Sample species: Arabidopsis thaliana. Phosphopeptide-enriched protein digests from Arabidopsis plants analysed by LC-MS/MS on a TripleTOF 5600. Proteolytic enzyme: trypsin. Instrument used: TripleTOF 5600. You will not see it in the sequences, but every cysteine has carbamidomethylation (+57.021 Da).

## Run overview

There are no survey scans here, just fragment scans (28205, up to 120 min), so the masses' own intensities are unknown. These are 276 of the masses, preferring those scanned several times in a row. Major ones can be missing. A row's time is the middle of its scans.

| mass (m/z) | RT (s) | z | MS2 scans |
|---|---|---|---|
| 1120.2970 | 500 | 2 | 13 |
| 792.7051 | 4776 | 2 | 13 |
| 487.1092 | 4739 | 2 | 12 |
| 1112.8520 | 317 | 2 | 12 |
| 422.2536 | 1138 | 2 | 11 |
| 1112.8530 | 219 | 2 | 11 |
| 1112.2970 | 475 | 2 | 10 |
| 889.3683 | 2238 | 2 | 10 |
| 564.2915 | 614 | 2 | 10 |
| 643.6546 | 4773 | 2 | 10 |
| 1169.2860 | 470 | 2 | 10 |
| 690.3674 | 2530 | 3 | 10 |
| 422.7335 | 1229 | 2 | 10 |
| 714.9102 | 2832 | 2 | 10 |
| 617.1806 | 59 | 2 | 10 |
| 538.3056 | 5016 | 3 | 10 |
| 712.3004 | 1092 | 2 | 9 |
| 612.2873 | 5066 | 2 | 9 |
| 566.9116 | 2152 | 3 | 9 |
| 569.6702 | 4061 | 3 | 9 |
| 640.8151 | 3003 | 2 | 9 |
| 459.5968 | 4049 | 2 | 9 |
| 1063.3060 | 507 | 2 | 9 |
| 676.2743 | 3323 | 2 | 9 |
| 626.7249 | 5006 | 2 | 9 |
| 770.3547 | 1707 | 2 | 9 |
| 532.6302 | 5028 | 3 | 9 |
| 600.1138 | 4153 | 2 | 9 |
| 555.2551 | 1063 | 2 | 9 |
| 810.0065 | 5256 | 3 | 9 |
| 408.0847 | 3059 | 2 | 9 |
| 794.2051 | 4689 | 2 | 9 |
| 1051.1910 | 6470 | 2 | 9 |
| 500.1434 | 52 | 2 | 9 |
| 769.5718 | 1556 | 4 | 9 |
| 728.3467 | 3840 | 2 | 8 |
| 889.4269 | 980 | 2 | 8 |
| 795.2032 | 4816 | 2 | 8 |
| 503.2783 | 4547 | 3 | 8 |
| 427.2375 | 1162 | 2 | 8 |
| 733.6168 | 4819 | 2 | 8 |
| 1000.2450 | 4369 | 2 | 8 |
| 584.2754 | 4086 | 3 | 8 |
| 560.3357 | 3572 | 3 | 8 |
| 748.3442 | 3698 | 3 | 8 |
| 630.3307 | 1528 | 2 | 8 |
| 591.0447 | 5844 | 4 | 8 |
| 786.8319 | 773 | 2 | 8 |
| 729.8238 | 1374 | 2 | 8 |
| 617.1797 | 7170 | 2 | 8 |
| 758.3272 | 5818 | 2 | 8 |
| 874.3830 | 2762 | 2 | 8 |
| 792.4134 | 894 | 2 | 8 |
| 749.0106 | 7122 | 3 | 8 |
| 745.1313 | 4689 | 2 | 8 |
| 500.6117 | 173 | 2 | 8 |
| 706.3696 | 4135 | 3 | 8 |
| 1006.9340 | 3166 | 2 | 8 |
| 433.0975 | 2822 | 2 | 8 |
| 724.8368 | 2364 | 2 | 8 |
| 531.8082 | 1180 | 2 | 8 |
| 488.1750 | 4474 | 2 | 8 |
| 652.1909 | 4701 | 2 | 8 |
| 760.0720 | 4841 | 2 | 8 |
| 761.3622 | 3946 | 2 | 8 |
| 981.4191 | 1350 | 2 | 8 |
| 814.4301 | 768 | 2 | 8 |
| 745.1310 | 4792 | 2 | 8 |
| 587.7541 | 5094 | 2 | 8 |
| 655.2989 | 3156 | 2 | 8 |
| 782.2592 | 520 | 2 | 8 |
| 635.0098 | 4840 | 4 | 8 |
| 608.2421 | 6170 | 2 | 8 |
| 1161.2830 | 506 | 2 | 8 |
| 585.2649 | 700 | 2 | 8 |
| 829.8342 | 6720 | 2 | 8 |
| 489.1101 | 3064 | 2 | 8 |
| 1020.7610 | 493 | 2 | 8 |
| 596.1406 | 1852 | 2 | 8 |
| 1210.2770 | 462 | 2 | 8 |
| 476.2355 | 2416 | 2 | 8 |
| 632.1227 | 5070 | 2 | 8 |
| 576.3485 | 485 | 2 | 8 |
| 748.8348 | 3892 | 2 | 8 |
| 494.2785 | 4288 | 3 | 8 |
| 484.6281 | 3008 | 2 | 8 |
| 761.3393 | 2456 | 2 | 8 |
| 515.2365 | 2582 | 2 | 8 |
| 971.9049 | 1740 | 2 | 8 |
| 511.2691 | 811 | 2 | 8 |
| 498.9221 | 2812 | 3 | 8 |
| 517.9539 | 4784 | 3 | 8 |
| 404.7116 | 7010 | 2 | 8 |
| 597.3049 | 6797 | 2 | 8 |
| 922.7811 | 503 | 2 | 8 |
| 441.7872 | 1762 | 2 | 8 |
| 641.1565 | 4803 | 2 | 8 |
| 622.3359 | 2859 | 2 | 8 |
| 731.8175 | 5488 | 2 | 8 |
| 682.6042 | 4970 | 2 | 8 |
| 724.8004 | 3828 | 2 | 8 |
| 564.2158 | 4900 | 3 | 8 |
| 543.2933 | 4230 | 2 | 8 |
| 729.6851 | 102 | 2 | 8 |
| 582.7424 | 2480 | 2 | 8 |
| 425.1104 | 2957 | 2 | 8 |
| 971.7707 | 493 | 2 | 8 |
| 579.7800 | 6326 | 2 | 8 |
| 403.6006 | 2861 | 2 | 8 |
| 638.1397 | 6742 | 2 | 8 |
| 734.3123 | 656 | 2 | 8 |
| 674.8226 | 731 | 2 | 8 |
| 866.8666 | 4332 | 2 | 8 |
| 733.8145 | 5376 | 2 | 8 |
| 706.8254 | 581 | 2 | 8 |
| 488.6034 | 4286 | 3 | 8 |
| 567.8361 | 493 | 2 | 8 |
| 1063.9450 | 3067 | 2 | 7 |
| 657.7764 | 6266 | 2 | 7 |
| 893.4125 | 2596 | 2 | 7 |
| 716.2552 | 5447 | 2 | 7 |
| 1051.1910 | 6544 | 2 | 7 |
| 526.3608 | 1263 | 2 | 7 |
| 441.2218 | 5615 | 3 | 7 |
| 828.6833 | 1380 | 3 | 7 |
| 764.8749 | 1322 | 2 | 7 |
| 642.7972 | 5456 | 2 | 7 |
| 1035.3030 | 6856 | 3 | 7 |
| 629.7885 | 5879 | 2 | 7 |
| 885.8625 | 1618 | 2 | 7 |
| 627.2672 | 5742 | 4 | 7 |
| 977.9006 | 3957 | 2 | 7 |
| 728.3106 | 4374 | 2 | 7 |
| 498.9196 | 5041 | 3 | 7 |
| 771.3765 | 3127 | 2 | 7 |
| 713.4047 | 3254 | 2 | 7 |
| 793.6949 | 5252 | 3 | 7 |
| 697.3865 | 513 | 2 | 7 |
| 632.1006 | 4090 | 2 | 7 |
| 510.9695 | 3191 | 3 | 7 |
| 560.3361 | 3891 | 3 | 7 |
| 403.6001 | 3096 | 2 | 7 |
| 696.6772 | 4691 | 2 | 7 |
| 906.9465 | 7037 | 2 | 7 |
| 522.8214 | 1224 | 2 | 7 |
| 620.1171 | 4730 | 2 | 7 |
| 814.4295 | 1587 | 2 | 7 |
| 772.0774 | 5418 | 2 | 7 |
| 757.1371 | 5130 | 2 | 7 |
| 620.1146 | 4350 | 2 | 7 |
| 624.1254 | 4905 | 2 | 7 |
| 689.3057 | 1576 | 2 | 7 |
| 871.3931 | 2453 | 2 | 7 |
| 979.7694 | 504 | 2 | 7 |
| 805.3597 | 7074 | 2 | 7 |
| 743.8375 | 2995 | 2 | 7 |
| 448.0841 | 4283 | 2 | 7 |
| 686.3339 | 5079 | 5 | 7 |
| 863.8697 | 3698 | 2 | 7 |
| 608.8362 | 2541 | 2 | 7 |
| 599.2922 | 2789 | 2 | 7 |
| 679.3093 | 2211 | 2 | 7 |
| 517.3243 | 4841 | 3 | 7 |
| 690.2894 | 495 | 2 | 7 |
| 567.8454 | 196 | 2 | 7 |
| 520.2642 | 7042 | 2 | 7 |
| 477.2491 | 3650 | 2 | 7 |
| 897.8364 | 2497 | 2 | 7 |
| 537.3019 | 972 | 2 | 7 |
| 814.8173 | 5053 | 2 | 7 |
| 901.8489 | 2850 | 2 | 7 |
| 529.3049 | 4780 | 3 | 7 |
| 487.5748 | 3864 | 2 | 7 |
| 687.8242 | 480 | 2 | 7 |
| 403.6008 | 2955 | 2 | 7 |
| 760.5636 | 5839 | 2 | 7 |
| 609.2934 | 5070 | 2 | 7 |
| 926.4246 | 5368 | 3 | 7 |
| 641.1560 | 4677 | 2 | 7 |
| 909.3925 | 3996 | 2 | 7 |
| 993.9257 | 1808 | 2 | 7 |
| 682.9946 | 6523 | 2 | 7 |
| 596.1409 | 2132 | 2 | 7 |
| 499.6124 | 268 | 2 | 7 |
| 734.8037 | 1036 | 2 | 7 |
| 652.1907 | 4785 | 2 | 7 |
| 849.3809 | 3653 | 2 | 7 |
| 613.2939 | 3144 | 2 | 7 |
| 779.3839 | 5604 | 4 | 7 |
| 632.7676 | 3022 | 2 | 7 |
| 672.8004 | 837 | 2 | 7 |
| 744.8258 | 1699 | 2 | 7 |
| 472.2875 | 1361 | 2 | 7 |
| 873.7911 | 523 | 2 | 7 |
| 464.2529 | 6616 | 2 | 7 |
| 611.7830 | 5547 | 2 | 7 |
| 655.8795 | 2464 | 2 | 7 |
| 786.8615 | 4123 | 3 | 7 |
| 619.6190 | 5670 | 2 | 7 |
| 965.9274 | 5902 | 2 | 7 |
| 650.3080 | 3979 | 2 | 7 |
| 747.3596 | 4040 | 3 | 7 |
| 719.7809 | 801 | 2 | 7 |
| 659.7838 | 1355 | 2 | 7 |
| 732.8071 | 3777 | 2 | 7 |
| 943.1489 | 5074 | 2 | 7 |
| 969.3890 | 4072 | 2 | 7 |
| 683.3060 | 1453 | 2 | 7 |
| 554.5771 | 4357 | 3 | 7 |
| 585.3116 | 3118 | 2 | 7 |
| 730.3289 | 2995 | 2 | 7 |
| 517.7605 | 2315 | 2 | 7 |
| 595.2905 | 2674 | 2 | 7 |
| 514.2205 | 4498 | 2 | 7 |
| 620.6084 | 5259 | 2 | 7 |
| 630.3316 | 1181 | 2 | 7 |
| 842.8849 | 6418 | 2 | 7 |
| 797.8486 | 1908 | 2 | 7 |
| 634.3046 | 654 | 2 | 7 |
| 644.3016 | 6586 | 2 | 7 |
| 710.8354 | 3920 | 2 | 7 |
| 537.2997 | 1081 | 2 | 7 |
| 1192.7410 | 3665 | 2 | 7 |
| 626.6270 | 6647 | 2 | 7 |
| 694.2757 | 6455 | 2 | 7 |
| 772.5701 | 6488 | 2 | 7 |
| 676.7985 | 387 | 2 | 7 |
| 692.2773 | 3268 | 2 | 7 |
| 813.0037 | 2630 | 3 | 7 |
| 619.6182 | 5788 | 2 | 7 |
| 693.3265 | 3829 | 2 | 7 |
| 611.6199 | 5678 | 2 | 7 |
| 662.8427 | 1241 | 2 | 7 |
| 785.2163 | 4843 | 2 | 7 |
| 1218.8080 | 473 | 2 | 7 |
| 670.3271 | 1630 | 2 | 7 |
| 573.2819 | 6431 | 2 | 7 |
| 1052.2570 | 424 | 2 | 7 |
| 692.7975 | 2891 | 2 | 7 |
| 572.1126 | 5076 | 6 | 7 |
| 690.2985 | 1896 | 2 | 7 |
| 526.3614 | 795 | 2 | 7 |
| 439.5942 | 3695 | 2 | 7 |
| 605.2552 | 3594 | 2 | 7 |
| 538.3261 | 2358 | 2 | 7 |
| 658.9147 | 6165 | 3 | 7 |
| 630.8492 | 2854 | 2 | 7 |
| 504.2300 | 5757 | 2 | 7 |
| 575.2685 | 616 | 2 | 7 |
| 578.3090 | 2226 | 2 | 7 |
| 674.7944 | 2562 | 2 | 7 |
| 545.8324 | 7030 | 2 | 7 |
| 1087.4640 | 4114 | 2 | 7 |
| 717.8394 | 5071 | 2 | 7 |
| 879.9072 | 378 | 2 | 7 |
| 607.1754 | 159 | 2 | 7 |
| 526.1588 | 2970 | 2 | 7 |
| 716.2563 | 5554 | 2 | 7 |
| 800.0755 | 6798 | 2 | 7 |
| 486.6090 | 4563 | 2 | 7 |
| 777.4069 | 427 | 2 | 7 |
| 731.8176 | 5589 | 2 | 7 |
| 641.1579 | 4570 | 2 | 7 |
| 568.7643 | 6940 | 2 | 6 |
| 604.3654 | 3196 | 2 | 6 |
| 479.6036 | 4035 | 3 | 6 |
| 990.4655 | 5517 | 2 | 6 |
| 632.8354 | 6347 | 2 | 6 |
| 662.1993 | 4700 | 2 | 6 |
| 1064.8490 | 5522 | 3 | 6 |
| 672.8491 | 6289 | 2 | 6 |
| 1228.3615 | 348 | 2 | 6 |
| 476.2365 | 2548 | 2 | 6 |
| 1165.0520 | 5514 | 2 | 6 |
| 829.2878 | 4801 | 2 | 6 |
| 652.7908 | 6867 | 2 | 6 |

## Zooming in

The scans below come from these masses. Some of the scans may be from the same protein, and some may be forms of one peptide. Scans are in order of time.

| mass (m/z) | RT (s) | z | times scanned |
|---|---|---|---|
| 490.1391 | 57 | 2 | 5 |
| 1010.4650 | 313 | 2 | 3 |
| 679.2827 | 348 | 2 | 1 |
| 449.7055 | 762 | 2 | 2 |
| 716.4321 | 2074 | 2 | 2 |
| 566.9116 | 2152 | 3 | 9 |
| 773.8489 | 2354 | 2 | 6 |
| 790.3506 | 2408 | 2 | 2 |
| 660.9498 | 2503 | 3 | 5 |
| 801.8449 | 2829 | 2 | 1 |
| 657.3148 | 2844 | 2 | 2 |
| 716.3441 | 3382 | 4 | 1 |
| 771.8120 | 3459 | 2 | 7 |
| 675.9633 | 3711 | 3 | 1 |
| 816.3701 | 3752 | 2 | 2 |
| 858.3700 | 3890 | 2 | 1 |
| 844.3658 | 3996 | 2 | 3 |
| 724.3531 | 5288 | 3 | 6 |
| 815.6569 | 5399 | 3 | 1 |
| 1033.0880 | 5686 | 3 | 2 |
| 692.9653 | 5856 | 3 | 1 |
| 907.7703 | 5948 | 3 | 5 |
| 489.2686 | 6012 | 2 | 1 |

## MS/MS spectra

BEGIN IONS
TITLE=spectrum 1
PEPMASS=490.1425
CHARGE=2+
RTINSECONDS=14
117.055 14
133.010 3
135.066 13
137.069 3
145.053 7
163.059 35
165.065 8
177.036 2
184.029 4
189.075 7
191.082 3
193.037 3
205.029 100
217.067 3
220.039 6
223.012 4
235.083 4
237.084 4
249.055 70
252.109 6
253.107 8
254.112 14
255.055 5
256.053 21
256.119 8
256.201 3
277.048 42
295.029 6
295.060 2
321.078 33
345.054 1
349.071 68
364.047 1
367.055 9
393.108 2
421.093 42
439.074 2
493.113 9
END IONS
Fragment matches: no assignments
Match: none found

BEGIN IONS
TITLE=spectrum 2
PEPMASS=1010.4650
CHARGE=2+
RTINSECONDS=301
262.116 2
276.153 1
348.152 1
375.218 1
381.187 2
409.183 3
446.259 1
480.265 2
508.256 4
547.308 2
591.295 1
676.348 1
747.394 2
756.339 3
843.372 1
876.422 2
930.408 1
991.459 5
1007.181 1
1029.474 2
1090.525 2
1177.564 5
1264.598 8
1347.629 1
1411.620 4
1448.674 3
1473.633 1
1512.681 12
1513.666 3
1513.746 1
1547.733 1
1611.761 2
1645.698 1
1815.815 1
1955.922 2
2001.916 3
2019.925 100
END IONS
Fragment matches: y2 276.153, y3 375.218, y4 446.259, y5 547.308, y6 676.348, y7 747.394, y8 876.422, y9 991.459, y10 1090.525, y11 1177.564, y12 1264.598, y13 1411.620, y14 1512.681, y15 1611.761, y17 1815.815, b3 262.116, b4 409.183, b5 508.256, b7 756.339, b8 843.372, b9 930.408, b10 1029.474, b14 1473.633, b16 1645.698, y13-64 1347.629, y14-64 1448.674, b6-18 591.295, precursor 2019.925
Match: GFGFVTM(+15.99)SSVDEAETAVEK
Certainty: high

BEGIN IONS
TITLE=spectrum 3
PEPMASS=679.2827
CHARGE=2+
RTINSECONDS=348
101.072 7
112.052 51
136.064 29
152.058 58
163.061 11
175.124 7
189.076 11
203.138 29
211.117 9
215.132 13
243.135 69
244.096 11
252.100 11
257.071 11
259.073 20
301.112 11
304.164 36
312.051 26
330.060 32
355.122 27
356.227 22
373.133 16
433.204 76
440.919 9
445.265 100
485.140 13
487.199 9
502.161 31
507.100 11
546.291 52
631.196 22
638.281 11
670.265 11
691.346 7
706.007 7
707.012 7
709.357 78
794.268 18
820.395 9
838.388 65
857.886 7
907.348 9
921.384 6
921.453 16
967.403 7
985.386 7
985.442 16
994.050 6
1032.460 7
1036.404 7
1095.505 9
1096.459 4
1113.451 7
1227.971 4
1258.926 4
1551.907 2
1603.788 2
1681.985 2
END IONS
Fragment matches: y2 304.164, y3 433.204, y4 546.291, y5 709.357, y6 838.388, y7 985.442, b3 373.133, y5-18 691.346, y6-18 820.395, y7-18 967.403, y8-17 1096.459, b3-18 355.122, b4-18 502.161, b5-18 631.196, b6-18 794.268, b7-18 907.348, b8-18 1036.404, precursor-18^2 670.265, IE internal 243.135, DQ internal 244.096, imm Q 101.072
Match: EDQM(+15.99)EYIEER
Certainty: low
Other possibilities: EDQM(+15.99)EYLEER (low)

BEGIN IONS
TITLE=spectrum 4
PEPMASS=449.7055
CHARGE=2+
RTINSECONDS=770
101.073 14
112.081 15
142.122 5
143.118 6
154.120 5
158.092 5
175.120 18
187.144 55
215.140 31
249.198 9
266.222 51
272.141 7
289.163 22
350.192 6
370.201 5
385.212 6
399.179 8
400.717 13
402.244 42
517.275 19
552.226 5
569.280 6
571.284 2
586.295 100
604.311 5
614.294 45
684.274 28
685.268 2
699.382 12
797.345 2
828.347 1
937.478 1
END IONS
Fragment matches: y1 175.120, y2 289.163, y3 402.244, y4 517.275, y5 684.274, y6^2 399.179, b2 215.140, y1-17 158.092, y5-98 586.295, y6-98 699.382, y6-98^2 350.192, a2 187.144, precursor-98^2 400.717
Match: TLS(+79.97)DLNR
Certainty: high

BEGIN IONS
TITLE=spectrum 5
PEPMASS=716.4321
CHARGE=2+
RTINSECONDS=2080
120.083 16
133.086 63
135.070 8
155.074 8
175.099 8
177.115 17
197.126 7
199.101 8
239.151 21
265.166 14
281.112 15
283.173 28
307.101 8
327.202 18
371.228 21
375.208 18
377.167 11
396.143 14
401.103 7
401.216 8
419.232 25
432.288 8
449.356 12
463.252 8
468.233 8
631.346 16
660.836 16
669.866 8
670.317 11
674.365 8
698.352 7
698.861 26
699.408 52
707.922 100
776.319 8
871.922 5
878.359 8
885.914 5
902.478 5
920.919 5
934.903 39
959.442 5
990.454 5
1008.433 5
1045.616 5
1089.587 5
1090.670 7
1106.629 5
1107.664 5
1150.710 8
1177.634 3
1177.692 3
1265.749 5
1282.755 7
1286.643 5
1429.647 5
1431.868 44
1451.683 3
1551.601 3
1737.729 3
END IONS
Fragment matches: no assignments
Match: no reliable match

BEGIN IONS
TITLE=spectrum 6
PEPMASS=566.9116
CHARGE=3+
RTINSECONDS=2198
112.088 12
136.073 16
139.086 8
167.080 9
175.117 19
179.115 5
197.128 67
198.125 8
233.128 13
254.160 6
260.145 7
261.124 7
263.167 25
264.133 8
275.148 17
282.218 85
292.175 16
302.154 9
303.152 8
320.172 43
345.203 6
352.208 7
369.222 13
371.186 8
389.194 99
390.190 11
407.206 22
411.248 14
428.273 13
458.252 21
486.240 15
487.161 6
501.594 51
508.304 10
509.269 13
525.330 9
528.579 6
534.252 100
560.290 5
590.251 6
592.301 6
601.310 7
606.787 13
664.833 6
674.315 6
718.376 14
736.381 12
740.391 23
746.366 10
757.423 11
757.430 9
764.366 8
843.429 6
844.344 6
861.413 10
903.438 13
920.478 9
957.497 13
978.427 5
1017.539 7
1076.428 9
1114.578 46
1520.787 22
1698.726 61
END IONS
Fragment matches: y1 175.117, y3 428.273, y4 525.330, y4^2 263.167, y9^2 606.787, b2 320.172, b3 487.161, b6 844.344, y3-17 411.248, y4-17 508.304, y5-18 674.315, y6-98 757.423, y7-98 920.478, y8-98 1017.539, y8-98^2 509.269, y9-98 1114.578, b3-98 389.194, b4-98 486.240, b6-98 746.366, b8-98 1076.428, a2 292.175, precursor-98^3 534.252, precursor 1698.726, PY-28 internal 233.128, PR internal 254.160, PY internal 261.124, imm R-17 112.088, imm Y 136.073
Match: RYS(+79.97)PPYYS(+79.97)PPRR
Certainty: high

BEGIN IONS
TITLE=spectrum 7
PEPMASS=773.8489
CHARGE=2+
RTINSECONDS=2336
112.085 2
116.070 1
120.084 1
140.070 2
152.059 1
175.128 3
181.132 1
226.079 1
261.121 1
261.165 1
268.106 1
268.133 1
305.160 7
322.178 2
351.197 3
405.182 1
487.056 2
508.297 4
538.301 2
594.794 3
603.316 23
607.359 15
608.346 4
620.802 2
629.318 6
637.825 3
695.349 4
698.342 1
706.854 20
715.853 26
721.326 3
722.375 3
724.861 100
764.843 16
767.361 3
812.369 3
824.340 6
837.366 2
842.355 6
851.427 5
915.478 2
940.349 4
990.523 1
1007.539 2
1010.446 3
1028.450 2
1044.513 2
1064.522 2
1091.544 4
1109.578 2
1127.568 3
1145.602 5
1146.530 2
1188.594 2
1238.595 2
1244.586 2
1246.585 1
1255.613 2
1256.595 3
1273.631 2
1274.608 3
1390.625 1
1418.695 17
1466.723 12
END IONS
Fragment matches: y4 508.297, y5 607.359, y6 722.375, y7 851.427, y8 1007.539, y10^2 603.316, b8 940.349, y2-17 305.160, y9-17 1091.544, y10-17 1188.594, y10-17^2 594.794, y11-98^2 637.825, y12-18^2 721.326, b8-98 842.355, b10-98 1028.450, b12-98 1274.608, precursor-98^2 724.861, precursor-18^2 764.843, imm F 120.084
Match: SSS(+79.97)PTREDVSVFR
Certainty: fairly high
Other possibilities: S(+79.97)SSPTREDVSVFR (very low)

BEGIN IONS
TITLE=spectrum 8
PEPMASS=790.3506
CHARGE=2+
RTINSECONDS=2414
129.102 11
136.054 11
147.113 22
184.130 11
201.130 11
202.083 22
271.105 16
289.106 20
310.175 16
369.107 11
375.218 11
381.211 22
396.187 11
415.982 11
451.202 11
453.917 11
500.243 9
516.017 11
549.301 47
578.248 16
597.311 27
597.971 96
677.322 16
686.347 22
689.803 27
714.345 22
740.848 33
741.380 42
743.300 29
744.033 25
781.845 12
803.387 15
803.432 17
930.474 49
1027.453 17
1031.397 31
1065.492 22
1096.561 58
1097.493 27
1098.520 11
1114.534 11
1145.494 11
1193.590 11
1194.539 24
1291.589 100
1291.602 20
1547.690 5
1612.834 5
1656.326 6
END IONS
Fragment matches: y1 147.113, y2 310.175, y3 381.211, y5 549.301, y8 930.474, y9 1097.493, y10 1194.539, y11 1291.589, y12^2 689.803, b2 202.083, b9 1031.397, y1-18 129.102, y10-98 1096.561, y11-98 1193.590, y11-98^2 597.311, b3-18 271.105, precursor-17^2 781.845
Match: NSSPPS(+79.97)PFHPAAYK
Certainty: high

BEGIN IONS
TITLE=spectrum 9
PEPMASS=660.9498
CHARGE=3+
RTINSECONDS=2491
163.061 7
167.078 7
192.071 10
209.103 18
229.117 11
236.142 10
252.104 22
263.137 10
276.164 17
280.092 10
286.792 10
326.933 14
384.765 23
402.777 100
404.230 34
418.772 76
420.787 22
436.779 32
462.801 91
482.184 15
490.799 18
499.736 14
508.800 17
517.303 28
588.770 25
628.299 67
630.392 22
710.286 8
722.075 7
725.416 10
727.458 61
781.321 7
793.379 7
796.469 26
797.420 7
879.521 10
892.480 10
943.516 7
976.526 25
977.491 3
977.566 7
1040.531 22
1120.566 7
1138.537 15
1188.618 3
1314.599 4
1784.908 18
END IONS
Fragment matches: y2 276.164, y4 404.230, y5 517.303, y6 630.392, y7 727.458, y10 1138.537, b2 209.103, y8-98 796.469, y9-98 943.516, precursor-98^3 628.299
Match: AHGTDPS(+79.97)PPM(+15.99)S(+79.97)PILGATR
Certainty: fairly high
Other possibilities: AHGT(+79.97)DPSPPM(+15.99)S(+79.97)PILGATR (very low)

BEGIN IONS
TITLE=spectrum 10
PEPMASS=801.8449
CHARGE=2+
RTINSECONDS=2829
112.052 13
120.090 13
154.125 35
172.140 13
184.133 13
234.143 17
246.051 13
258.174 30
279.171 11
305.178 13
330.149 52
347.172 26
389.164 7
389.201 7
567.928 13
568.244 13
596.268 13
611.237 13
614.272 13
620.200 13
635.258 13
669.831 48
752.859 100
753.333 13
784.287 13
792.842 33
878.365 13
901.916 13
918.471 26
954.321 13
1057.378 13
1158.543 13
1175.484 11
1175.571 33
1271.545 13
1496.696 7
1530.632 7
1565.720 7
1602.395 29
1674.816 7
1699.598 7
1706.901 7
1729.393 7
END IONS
Fragment matches: y2 234.143, y3 305.178, y8 918.471, y10 1175.571, y11^2 669.831, y10-17 1158.543, b3-98 330.149, b11-98 1271.545, precursor-98^2 752.859, precursor-18^2 792.842
Match: S(+79.97)PYQEHTDFLASK
Certainty: fairly high

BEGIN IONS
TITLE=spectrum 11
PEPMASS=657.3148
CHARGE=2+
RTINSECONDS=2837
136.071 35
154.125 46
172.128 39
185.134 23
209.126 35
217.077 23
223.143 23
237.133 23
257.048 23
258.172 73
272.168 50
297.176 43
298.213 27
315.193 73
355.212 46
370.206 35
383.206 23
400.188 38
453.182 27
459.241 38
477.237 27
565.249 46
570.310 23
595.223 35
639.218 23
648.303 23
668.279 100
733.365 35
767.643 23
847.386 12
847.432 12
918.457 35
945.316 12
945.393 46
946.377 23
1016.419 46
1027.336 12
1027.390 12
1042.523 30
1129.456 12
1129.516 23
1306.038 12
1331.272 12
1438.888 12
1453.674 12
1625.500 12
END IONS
Fragment matches: y2 272.168, y3 453.182, y5 668.279, y7 945.393, y8 1016.419, y9 1129.516, y9^2 565.249, b3 298.213, y3-98 355.212, y5-98 570.310, y6-98 733.365, y8-98 918.457, precursor-18^2 648.303
Match: ALLANYSQT(+79.97)PR
Certainty: high

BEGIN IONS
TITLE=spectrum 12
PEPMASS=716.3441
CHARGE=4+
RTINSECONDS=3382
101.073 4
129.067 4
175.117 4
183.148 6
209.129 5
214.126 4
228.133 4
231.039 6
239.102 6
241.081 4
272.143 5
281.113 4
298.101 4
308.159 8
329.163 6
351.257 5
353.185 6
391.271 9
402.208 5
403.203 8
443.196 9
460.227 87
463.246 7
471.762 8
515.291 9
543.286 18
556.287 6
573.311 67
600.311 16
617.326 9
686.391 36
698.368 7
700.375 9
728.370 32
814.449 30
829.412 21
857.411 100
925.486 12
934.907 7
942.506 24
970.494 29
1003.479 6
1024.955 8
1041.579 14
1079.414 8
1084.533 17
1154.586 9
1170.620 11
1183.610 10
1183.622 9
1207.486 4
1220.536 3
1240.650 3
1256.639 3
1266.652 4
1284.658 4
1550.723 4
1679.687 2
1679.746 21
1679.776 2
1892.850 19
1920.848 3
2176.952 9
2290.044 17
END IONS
Fragment matches: y1 175.117, y6 700.375, y7 829.412, y9 1003.479, y16 1920.848, y17^2 1024.955, b9 942.506, b9^2 471.762, b10 1041.579, b9-17 925.486, b9-17^2 463.246
Match: EDVVKGSVKVS(+79.97)DFEFLSSENVSPQR
Certainty: medium
Other possibilities: EDVVKGSVKVSDFEFLS(+79.97)SENVSPQR (very low); EDVVKGSVKVSDFEFLSS(+79.97)ENVSPQR (very low)

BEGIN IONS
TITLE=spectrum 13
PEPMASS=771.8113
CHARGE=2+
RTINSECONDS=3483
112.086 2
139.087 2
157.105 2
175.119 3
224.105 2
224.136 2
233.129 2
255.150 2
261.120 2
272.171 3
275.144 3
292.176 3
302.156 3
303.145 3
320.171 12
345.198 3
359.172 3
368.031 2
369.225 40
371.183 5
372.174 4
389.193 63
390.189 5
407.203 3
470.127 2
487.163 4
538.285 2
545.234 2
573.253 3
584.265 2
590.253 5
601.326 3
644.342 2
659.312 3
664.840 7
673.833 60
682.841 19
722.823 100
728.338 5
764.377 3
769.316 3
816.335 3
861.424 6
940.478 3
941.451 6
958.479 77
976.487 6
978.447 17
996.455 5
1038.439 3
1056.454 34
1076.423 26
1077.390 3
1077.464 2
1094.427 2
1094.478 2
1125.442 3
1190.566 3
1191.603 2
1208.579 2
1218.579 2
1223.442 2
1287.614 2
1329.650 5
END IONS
Against scan 6, this peptide measures about 156.10 Da lighter. The peaks in common include that scan's b2, b3 and y1. Moved by the same mass: scan 6's y3 to 272.171 (y2 here), y4 to 369.225 (y3 here).
Fragment matches: y1 175.119, y2 272.171, y3 369.225, y8 1056.454, y9 1223.442, b2 320.171, b3 487.163, y2-17 255.150, y6-98 764.377, y7-98 861.424, y8-98 958.479, y8-18 1038.439, b2-18 302.156, b2-17 303.145, b3-98 389.193, b8-98 1076.423, a2 292.176, precursor-98^2 722.823, imm R-17 112.086
Match: RYS(+79.97)PPYYS(+79.97)PPR
Certainty: high

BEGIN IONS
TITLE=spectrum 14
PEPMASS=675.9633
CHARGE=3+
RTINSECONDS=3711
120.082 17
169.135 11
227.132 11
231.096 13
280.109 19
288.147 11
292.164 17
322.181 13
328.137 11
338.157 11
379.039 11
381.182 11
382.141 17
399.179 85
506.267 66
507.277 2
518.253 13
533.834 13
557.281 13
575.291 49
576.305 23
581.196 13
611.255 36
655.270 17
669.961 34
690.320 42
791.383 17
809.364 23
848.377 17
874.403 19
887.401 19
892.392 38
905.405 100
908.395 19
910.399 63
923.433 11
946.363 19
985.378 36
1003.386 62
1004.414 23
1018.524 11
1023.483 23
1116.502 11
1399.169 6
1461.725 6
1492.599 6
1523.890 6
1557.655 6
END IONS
Fragment matches: y2 322.181, y4 506.267, y8 946.363, y9 1003.386, b3 399.179, b5 611.255, b7 809.364, b8 910.399, b9 1023.483, y5-98 575.291, y5-18 655.270, y5-98^2 288.147, y5-18^2 328.137, y6-98 690.320, y7-98 791.383, y8-98 848.377, y9-98 905.405, y9-18 985.378, b8-18 892.392, precursor-18^3 669.961, imm F 120.082
Match: FNHPDPTTIGGTDS(+79.97)PSFR
Certainty: high

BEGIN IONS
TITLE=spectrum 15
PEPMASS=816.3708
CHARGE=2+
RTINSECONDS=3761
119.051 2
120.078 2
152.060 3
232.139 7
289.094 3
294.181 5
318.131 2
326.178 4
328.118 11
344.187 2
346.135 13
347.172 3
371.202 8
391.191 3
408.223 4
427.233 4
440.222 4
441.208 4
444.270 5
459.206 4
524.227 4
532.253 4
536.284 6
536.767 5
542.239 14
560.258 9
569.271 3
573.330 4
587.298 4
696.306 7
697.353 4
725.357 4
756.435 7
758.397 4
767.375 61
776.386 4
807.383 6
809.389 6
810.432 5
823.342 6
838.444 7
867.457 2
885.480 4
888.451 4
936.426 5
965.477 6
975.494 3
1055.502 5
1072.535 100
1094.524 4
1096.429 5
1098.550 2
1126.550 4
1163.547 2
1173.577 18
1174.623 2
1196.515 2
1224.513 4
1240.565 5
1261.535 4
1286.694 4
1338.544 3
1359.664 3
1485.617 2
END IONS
Fragment matches: y2 294.181, y3 408.223, y5 536.284, y6 696.306, y7 809.389, y9 965.477, y10 1094.524, y11 1261.535, b3 371.202, b7 823.342, b8 936.426, b9 1096.429, b11 1224.513, b12 1338.544, b13 1485.617, y3-17 391.191, y11-98 1163.547, b4-98 440.222, b5-98 569.271, b7-98 725.357, b8-98 838.444, b10-98 1055.502, b11-98 1126.550, b12-98 1240.565, a11 1196.515, precursor-98^2 767.375, CGA internal 289.094
Match: RVDS(+79.97)EGVLCGANFK
Certainty: fairly high

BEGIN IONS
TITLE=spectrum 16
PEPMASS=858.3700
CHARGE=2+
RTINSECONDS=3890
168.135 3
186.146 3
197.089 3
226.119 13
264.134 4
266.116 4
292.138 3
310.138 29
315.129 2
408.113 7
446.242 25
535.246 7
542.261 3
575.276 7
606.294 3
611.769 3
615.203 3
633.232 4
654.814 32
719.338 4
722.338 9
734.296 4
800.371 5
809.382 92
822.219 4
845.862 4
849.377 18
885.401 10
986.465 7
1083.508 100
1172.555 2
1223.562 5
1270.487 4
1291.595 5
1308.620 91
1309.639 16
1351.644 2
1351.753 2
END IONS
Fragment matches: y4 446.242, y5 575.276, y6 722.338, y7 885.401, y8 986.465, y9 1083.508, y9^2 542.261, y10^2 606.294, y11 1308.620, y11^2 654.814, y12^2 719.338, b3 408.113, b5 633.232, b10 1270.487, y11-17 1291.595, b3-98 310.138, b5-98 535.246, precursor-98^2 809.382, precursor-18^2 849.377, PQ internal 226.119
Match: T(+79.97)PEPQPTYFEPSSR
Certainty: high

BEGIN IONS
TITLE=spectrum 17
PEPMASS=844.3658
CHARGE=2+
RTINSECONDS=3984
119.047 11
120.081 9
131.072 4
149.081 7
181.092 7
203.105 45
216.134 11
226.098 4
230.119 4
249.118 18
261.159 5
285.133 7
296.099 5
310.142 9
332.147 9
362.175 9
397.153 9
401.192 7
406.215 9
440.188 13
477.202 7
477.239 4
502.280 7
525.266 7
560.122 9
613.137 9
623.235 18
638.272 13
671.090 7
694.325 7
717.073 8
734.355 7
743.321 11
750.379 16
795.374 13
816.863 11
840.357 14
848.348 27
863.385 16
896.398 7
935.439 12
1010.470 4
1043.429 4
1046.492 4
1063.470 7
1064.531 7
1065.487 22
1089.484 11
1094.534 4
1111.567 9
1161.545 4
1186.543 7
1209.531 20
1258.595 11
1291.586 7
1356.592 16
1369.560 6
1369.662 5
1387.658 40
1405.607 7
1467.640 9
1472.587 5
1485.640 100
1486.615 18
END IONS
Fragment matches: y2 203.105, y3 332.147, y6 743.321, y9 1065.487, y11 1291.586, y12 1472.587, b2 216.134, b3 397.153, b5 623.235, b7 848.348, b10 1209.531, b11 1356.592, b12 1485.640, b5-98 525.266, b7-98 750.379, b11-98 1258.595, b12-98 1387.658, b12-18 1467.640, b12-98^2 694.325, precursor-98^2 795.374, PTY internal 362.175, PQPTYF internal 734.355, imm F 120.081
Match: SKT(+79.97)PEPQPTYFEPS
Certainty: medium
Other possibilities: S(+79.97)KTPEPQPTYFEPS (very low)

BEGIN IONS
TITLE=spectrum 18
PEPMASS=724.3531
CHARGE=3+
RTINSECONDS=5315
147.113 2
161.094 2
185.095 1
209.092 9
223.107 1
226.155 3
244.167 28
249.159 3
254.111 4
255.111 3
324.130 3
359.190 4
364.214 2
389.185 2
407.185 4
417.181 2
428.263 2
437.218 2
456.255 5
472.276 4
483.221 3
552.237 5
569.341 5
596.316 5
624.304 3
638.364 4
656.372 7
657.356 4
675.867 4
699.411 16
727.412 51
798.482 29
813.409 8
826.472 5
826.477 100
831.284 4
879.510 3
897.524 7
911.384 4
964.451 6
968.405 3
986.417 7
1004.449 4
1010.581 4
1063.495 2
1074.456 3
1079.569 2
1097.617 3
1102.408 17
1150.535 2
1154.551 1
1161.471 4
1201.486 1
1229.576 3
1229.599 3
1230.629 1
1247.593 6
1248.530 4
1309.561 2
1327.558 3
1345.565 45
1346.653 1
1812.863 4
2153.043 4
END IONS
Fragment matches: y1 147.113, y2 244.167, y3 359.190, y4 472.276, y6 657.356, y8 911.384, y9 1074.456, y10 1161.471, y11 1248.530, y12 1345.565, b4 456.255, b5 569.341, b6 656.372, b7 727.412, b7^2 364.214, b8 826.477, b10 1010.581, b11 1097.617, b17 1812.863, b18^2 964.451, y2-18 226.155, y8-98 813.409, y10-98 1063.495, y11-98 1150.535, y12-98 1247.593, y12-18 1327.558, y12-98^2 624.304, y13-98 1346.653, b6-18 638.364, b11-18 1079.569, b19-17^2 1004.449, a4 428.263, a7 699.411, a8 798.482
Match: GRLELSAVPSSYSS(+79.97)GQLDPK
Certainty: low
Other possibilities: GRLELSAVPSSYS(+79.97)SGQLDPK (low)

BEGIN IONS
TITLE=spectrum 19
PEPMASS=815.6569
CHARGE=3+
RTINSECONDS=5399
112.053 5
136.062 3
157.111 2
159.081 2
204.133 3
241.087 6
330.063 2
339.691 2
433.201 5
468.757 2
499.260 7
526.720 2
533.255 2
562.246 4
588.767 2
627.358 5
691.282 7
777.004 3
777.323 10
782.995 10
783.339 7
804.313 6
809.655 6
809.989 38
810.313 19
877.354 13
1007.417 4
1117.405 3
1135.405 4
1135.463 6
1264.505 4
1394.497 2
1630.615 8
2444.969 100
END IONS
Fragment matches: y2 204.133, y4 433.201, y5 562.246, y6 691.282, y8 877.354, y11 1264.505, b4 499.260, b5 627.358, b8^2 526.720, b6-17 777.323, b13-18^2 804.313, precursor-98^3 782.995, precursor-18^3 809.655, precursor-17^3 809.989
Match: QRVDKS(+79.97)EEEEEEGEEENDGK
Certainty: fairly high

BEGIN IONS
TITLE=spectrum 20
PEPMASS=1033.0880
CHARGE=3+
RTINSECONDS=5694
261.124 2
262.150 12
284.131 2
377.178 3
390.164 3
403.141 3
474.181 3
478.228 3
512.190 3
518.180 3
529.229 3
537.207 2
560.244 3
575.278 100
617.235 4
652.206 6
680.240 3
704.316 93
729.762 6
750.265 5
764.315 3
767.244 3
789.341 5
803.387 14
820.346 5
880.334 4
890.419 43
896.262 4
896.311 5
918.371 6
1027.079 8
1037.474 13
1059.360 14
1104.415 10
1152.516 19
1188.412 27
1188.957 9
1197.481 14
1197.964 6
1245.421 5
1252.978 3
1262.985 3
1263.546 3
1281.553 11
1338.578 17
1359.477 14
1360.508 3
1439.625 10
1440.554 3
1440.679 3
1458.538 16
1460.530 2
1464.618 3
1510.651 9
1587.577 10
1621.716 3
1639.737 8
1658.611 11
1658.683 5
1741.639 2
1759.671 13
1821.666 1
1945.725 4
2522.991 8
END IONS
Fragment matches: y2 262.150, y3 377.178, y4 478.228, y5 575.278, y6 704.316, y7 803.387, y8 890.419, y9 1037.474, y10 1152.516, y11 1281.553, y12 1338.578, y13 1439.625, y14 1510.651, y15 1639.737, y15^2 820.346, b2 261.124, b3 390.164, b4 537.207, b6 767.244, b7 896.311, b8 1059.360, b9 1188.412, b10 1245.421, b11 1359.477, b12 1458.538, b13 1587.577, b14 1658.611, b15 1759.671, b17 1945.725, b22 2522.991, y11-18 1263.546, y15-18 1621.716, b12-18 1440.554, b15-18 1741.639, precursor-18^3 1027.079
Match: M(+15.99)LEM(+15.99)DDEYEGNVEATGEDFSVEPTDSR
Certainty: high

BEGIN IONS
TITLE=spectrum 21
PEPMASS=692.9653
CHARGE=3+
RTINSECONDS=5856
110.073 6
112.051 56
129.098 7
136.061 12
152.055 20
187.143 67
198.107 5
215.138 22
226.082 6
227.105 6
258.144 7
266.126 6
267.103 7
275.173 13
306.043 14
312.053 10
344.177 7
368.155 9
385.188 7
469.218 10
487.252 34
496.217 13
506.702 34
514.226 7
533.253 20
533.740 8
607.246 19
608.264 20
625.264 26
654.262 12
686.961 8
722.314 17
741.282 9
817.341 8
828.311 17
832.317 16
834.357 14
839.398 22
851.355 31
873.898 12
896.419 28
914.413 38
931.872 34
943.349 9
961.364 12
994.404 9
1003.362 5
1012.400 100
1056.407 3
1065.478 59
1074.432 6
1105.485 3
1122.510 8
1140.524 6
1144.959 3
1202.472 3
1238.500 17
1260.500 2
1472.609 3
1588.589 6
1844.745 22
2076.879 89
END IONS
Fragment matches: y2 275.173, y4 487.252, y5 654.262, y6 741.282, y7 828.311, y9 1012.400, y9^2 506.702, y11 1238.500, y16^2 931.872, b2 215.138, b3 344.177, b7 839.398, b9 1065.478, b9^2 533.253, y2-17 258.144, y9-98 914.413, y9-18 994.404, y11-98 1140.524, y16-18 1844.745, a2 187.143, precursor-18^3 686.961, precursor 2076.879, PE internal 227.105, HQ internal 266.126, TEH internal 368.155, TEHQ internal 496.217, imm H 110.073
Match: TLETEHQPEPSSSS(+79.97)PDQK
Certainty: fairly high
Other possibilities: TLETEHQPEPSSS(+79.97)SPDQK (very low)

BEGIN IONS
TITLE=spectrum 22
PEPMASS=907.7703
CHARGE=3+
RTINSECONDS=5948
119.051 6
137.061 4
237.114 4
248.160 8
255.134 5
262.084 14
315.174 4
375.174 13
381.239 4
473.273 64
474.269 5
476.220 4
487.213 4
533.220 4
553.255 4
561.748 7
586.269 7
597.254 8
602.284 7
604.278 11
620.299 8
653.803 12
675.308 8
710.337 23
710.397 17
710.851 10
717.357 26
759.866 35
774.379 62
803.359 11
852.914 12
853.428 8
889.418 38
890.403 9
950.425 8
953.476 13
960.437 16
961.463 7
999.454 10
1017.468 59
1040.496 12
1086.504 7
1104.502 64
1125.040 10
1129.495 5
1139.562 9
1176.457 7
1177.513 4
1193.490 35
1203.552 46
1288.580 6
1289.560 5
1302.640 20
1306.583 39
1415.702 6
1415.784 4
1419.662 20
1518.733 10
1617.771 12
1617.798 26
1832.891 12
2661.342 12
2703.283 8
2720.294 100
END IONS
Fragment matches: y2 248.160, y4 473.273, y5 620.299, y6 717.357, y7 774.379, y8 889.418, y9 960.437, y10 1017.468, y11 1104.502, y12 1203.552, y12^2 602.284, y13 1302.640, y14 1415.702, b9 950.425, b12 1193.490, b13 1306.583, b14 1419.662, b15 1518.733, b16 1617.798, b19 1832.891, y10-18 999.454, y11-64 1040.496, y11-18 1086.504, b12-17 1176.457, b13-18 1288.580, b13-17 1289.560
Match: NMITGAAQM(+31.99)DGAILVVSGADGPM(+15.99)PQTK
Certainty: low
Other possibilities: NM(+31.99)ITGAAQMDGAILVVSGADGPM(+15.99)PQTK (very low)

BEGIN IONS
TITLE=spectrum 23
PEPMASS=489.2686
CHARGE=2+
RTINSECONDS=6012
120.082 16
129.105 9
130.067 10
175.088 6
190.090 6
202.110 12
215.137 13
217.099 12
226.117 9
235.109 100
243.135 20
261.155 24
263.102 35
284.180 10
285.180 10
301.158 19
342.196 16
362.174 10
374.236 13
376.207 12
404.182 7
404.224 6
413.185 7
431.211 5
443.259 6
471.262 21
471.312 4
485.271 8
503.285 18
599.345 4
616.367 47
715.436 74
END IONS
Fragment matches: y2 261.155, y3 374.236, y4 503.285, y5 616.367, y6 715.436, b2 263.102, b3 362.174, y4-18 485.271, y4-18^2 243.135, y5-17 599.345, a2 235.109, imm F 120.082
Match: DFVLELNK
Certainty: high

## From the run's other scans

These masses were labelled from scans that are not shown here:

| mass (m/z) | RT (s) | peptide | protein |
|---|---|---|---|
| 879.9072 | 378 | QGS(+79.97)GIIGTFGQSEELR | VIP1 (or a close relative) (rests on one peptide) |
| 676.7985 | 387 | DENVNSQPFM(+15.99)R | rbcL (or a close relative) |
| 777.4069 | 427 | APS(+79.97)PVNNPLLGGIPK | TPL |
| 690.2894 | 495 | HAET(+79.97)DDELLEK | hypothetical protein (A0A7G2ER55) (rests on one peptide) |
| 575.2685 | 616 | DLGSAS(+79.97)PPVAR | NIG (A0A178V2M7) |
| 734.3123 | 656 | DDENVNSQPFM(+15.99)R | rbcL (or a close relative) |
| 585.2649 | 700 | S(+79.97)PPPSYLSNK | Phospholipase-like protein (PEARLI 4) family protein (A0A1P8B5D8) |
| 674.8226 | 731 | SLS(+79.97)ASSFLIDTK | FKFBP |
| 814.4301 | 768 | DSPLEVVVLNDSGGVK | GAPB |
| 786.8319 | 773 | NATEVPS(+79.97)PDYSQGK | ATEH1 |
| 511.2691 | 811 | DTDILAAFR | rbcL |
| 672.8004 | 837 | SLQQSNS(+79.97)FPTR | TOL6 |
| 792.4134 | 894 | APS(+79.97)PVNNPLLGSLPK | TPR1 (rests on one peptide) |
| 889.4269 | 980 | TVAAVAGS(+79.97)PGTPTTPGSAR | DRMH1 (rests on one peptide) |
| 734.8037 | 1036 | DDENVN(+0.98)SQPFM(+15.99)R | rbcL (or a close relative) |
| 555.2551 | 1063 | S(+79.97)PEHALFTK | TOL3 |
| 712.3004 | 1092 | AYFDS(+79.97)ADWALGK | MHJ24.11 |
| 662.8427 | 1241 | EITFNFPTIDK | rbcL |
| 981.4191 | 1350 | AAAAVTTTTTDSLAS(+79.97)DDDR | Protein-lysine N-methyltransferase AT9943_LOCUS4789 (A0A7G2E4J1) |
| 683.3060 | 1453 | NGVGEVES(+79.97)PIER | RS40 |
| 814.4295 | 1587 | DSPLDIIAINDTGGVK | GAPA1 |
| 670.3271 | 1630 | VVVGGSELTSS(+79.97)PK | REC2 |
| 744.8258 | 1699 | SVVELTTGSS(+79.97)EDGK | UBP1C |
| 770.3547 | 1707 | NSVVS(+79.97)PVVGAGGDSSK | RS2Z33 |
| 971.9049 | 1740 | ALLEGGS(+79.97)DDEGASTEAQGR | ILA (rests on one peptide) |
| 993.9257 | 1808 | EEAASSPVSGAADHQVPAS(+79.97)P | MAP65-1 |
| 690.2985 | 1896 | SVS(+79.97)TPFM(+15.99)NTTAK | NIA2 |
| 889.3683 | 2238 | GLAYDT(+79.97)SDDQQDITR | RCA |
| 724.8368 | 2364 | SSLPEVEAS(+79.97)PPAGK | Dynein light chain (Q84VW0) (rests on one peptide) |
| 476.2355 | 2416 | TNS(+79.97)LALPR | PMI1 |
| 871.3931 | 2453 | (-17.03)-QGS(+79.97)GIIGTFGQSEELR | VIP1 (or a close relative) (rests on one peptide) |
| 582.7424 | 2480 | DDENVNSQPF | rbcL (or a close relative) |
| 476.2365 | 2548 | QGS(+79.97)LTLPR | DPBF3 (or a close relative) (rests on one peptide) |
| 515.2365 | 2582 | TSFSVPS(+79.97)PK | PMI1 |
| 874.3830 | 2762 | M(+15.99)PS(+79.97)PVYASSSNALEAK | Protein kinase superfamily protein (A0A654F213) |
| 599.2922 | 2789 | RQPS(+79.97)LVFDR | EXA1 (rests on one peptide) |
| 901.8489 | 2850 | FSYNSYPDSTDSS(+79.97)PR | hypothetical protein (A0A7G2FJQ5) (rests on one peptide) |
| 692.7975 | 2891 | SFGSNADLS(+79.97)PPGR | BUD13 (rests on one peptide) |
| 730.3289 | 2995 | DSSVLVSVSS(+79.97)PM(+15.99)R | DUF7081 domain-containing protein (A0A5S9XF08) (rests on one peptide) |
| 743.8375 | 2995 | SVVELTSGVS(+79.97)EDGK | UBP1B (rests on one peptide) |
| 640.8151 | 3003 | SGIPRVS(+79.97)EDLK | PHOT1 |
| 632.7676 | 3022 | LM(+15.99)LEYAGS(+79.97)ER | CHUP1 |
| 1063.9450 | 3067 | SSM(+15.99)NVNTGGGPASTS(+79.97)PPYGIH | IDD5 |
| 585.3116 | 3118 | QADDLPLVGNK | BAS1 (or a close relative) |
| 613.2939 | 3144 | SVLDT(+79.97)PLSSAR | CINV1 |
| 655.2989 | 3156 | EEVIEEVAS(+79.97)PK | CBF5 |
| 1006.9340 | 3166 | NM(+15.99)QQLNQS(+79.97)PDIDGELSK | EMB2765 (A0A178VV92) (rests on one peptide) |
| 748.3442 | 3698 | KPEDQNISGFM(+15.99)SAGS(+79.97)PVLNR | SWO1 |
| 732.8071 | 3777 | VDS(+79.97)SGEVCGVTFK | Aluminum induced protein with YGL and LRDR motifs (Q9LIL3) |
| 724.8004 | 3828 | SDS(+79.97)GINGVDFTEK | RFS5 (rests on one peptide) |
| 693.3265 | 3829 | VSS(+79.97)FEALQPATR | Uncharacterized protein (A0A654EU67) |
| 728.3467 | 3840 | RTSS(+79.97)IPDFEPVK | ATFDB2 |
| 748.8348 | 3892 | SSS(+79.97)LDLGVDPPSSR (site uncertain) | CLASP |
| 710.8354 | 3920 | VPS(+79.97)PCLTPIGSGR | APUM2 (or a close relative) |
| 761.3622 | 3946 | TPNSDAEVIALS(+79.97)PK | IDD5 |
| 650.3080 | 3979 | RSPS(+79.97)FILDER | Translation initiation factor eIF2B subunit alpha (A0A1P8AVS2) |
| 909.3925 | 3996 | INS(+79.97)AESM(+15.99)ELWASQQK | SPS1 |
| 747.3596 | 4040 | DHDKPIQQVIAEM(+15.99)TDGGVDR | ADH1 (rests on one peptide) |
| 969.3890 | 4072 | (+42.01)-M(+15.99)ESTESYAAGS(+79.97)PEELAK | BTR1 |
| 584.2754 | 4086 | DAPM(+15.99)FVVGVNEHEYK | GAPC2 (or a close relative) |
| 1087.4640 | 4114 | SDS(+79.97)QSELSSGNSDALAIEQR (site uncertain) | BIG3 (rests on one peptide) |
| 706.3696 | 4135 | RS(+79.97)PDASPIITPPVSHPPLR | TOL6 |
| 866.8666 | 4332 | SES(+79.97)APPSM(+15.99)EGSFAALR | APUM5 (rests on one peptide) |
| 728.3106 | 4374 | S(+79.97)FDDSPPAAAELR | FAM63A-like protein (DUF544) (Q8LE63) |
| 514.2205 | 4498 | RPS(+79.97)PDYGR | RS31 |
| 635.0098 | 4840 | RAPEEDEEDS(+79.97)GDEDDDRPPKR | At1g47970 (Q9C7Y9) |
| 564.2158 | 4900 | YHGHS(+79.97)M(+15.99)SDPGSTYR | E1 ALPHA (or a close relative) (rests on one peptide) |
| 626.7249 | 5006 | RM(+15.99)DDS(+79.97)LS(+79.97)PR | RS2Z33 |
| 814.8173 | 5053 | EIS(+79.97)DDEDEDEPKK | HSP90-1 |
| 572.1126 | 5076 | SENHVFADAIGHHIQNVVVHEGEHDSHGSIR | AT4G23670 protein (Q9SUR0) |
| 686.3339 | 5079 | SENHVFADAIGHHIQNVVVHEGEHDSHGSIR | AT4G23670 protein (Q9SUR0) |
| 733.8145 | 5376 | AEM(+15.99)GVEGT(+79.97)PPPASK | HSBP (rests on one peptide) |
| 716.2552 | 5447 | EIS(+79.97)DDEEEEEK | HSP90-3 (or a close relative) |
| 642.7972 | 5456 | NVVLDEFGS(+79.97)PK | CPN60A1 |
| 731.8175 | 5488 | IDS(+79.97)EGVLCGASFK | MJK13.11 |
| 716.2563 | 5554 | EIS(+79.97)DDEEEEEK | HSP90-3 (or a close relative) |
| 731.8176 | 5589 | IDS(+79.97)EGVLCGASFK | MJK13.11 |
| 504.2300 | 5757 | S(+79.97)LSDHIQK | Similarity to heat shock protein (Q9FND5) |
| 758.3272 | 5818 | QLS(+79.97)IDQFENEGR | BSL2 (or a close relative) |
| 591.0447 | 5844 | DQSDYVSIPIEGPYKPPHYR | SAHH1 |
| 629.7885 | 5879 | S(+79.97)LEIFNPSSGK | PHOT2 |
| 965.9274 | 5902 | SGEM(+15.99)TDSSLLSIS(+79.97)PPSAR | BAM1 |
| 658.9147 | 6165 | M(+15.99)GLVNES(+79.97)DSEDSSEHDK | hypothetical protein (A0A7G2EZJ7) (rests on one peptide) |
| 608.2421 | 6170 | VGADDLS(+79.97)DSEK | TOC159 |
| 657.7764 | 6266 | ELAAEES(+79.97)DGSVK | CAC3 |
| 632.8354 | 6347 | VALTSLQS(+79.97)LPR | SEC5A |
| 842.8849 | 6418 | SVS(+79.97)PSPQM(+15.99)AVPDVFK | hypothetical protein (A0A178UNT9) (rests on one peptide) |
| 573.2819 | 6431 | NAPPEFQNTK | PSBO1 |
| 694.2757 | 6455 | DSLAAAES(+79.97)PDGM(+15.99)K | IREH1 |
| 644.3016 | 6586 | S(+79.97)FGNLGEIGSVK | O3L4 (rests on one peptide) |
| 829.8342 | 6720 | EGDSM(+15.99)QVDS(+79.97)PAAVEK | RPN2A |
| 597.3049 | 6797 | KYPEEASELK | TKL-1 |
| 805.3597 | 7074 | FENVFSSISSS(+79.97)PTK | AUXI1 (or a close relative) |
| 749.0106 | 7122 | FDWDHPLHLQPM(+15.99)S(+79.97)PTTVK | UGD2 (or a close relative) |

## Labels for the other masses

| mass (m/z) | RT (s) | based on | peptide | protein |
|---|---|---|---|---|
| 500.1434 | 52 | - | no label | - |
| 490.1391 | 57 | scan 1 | no label | - |
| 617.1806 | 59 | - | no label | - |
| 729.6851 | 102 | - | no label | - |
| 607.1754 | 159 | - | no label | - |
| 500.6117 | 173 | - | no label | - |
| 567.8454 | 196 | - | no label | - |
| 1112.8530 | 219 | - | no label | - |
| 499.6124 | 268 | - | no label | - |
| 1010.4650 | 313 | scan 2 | GFGFVTM(+15.99)SSVDEAETAVEK | CP31A |
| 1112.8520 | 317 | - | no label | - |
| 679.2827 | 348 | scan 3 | EDQM(+15.99)EYIEER (I or L uncertain) | HSP90-3 (or a close relative) |
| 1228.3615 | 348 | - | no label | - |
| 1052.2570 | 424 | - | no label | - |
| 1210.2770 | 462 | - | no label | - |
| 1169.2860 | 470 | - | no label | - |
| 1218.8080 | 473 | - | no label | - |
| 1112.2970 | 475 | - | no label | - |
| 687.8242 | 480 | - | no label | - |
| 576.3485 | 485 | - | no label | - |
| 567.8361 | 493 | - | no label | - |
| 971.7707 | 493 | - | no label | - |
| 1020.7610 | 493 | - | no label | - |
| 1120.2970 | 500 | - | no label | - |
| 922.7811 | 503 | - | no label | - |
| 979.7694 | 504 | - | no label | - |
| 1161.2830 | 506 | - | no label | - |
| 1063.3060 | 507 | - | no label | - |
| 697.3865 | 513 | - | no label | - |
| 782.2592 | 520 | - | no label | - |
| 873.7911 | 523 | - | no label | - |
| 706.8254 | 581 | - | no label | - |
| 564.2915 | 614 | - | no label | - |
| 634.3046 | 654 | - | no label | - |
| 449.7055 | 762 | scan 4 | TLS(+79.97)DLNR | PUX4 (or a close relative) |
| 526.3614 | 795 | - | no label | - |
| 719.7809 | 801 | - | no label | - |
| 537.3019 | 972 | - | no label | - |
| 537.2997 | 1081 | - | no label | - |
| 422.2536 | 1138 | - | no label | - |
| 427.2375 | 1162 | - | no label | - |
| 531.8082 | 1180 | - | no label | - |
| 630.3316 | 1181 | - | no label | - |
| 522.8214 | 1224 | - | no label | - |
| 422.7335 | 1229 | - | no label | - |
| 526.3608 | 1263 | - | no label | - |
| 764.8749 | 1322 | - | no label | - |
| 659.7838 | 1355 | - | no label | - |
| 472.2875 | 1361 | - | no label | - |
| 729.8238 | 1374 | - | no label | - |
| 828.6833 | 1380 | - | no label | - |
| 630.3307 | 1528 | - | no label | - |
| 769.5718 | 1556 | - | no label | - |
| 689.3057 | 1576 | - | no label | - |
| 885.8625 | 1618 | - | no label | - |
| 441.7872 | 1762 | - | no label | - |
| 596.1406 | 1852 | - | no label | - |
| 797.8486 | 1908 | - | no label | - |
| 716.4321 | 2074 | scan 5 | no label | - |
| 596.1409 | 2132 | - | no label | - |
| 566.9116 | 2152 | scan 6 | RYS(+79.97)PPYYS(+79.97)PPRR | SCL30 |
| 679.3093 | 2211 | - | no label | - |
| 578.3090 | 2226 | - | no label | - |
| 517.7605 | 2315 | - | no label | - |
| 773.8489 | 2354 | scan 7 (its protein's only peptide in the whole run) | SSS(+79.97)PTREDVSVFR (site uncertain) | RRM domain-containing protein (A0A5S9YBN2) (rests on one peptide) |
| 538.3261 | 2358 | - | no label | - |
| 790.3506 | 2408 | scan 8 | NSSPPS(+79.97)PFHPAAYK | Phospholipase-like protein (PEARLI 4) family protein (A0A1P8B5D8) |
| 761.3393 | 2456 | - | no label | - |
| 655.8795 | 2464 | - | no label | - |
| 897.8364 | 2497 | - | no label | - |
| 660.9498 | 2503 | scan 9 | AHGTDPS(+79.97)PPM(+15.99)S(+79.97)PILGATR (site uncertain) | BAM1 |
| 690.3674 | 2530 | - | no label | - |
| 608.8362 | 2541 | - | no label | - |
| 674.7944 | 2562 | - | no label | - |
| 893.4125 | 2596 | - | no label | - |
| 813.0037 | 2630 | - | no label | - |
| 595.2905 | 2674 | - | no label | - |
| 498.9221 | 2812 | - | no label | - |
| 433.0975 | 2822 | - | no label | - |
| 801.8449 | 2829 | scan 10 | S(+79.97)PYQEHTDFLASK | RPS2C |
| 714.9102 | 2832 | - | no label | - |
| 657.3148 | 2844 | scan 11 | ALLANYSQT(+79.97)PR | CDC5 |
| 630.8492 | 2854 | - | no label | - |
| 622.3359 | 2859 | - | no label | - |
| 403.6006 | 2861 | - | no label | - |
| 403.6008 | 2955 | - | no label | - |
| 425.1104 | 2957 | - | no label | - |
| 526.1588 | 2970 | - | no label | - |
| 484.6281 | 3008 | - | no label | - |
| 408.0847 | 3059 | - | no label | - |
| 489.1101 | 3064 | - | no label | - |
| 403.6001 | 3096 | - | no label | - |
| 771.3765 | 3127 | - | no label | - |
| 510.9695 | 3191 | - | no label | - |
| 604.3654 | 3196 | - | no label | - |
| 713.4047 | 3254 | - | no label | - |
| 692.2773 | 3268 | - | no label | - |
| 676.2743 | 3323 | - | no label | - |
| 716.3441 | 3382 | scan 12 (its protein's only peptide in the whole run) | EDVVKGSVKVS(+79.97)DFEFLSSENVSPQR (site uncertain) | At3g05980 (Q9SFG2) (rests on one peptide) |
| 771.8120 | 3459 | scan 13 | RYS(+79.97)PPYYS(+79.97)PPR | SCL30 |
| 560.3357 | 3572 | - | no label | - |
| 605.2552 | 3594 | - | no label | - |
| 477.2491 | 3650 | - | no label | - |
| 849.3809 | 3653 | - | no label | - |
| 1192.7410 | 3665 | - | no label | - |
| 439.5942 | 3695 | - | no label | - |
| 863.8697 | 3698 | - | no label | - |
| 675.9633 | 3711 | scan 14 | FNHPDPTTIGGTDS(+79.97)PSFR | hypothetical protein (A0A7G2EW72) |
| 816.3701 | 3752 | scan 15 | RVDS(+79.97)EGVLCGANFK | F27G19.50 |
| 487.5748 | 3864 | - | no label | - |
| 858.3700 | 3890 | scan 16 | T(+79.97)PEPQPTYFEPSSR | pEARLI 4 |
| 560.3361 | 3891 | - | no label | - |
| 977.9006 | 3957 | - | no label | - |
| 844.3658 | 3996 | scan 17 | SKT(+79.97)PEPQPTYFEPS (site uncertain) | pEARLI 4 |
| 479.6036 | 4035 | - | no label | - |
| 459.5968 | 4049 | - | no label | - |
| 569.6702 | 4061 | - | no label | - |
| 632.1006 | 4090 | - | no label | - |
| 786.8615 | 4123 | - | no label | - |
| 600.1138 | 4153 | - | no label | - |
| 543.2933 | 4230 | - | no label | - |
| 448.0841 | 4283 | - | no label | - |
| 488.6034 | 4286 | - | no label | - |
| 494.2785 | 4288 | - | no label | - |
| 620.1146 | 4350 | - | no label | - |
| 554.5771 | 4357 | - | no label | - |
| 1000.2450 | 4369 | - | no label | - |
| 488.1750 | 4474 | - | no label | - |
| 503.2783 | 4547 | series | probably an ethoxylated polymer, one of a series 44.026 Da apart in neutral mass | - |
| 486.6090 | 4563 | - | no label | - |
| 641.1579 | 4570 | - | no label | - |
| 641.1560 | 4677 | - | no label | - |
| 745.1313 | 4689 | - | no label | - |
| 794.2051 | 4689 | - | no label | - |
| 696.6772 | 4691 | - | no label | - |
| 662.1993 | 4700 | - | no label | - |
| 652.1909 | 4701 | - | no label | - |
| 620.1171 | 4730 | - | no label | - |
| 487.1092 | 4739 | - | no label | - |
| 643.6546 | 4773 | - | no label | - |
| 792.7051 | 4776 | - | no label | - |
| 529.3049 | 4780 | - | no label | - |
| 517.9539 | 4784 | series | probably an ethoxylated polymer, one of a series 44.026 Da apart in neutral mass | - |
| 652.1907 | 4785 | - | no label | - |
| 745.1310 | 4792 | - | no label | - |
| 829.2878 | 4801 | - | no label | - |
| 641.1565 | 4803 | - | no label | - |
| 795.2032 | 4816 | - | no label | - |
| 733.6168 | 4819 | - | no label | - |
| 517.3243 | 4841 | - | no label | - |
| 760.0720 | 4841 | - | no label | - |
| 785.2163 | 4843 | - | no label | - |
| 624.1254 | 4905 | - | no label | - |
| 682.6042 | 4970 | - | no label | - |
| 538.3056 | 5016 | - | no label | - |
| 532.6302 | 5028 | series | probably an ethoxylated polymer, one of a series 44.026 Da apart in neutral mass | - |
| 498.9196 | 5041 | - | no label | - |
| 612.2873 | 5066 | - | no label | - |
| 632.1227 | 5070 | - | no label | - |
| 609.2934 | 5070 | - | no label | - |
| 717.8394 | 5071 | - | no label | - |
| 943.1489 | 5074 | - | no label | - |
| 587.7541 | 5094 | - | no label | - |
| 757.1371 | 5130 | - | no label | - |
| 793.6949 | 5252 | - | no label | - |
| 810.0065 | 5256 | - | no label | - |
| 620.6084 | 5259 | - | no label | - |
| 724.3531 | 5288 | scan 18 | GRLELSAVPSSYSS(+79.97)GQLDPK (site uncertain) | glucose-6-phosphate 1-epimerase (A0A178UC08) |
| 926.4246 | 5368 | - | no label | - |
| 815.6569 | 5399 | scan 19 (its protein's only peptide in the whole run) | QRVDKS(+79.97)EEEEEEGEEENDGK | CHR12 (rests on one peptide) |
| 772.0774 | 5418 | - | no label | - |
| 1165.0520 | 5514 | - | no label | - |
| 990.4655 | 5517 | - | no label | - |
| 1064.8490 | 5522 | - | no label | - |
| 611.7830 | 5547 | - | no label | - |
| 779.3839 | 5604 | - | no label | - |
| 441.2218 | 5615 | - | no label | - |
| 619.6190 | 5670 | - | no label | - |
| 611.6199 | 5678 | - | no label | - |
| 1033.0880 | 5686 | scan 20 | M(+15.99)LEM(+15.99)DDEYEGNVEATGEDFSVEPTDSR | RPL5A (or a close relative) |
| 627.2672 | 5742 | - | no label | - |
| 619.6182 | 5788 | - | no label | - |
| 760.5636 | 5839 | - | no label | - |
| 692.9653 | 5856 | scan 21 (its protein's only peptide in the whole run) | TLETEHQPEPSSSS(+79.97)PDQK (site uncertain) | At5g13200 (rests on one peptide) |
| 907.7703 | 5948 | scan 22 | NMITGAAQM(+31.99)DGAILVVSGADGPM(+15.99)PQTK (site uncertain) | TUFA |
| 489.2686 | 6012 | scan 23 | DFVLELNK | CCOAOMT1 |
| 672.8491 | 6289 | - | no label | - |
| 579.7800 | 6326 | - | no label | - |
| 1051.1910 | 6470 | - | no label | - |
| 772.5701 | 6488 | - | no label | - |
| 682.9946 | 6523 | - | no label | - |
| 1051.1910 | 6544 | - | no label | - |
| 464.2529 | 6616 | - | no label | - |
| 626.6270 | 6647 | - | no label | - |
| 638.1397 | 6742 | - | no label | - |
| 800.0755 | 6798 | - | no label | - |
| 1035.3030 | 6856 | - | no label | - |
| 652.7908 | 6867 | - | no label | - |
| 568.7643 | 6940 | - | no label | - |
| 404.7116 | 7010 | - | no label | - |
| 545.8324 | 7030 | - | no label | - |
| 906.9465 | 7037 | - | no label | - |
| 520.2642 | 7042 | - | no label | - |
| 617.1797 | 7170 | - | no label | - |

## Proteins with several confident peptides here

- Scans 6 and 13: 2 peptides of Serine/arginine-rich SC35-like splicing factor SCL30 (SCL30, Q8L3X8). These scans cover residues 3-14 of its 262 residues.
- Scans 16 and 17: 2 peptides of PEARLI 4 protein (pEARLI 4, Q39177). These scans cover residues 314-329 of its 766 residues.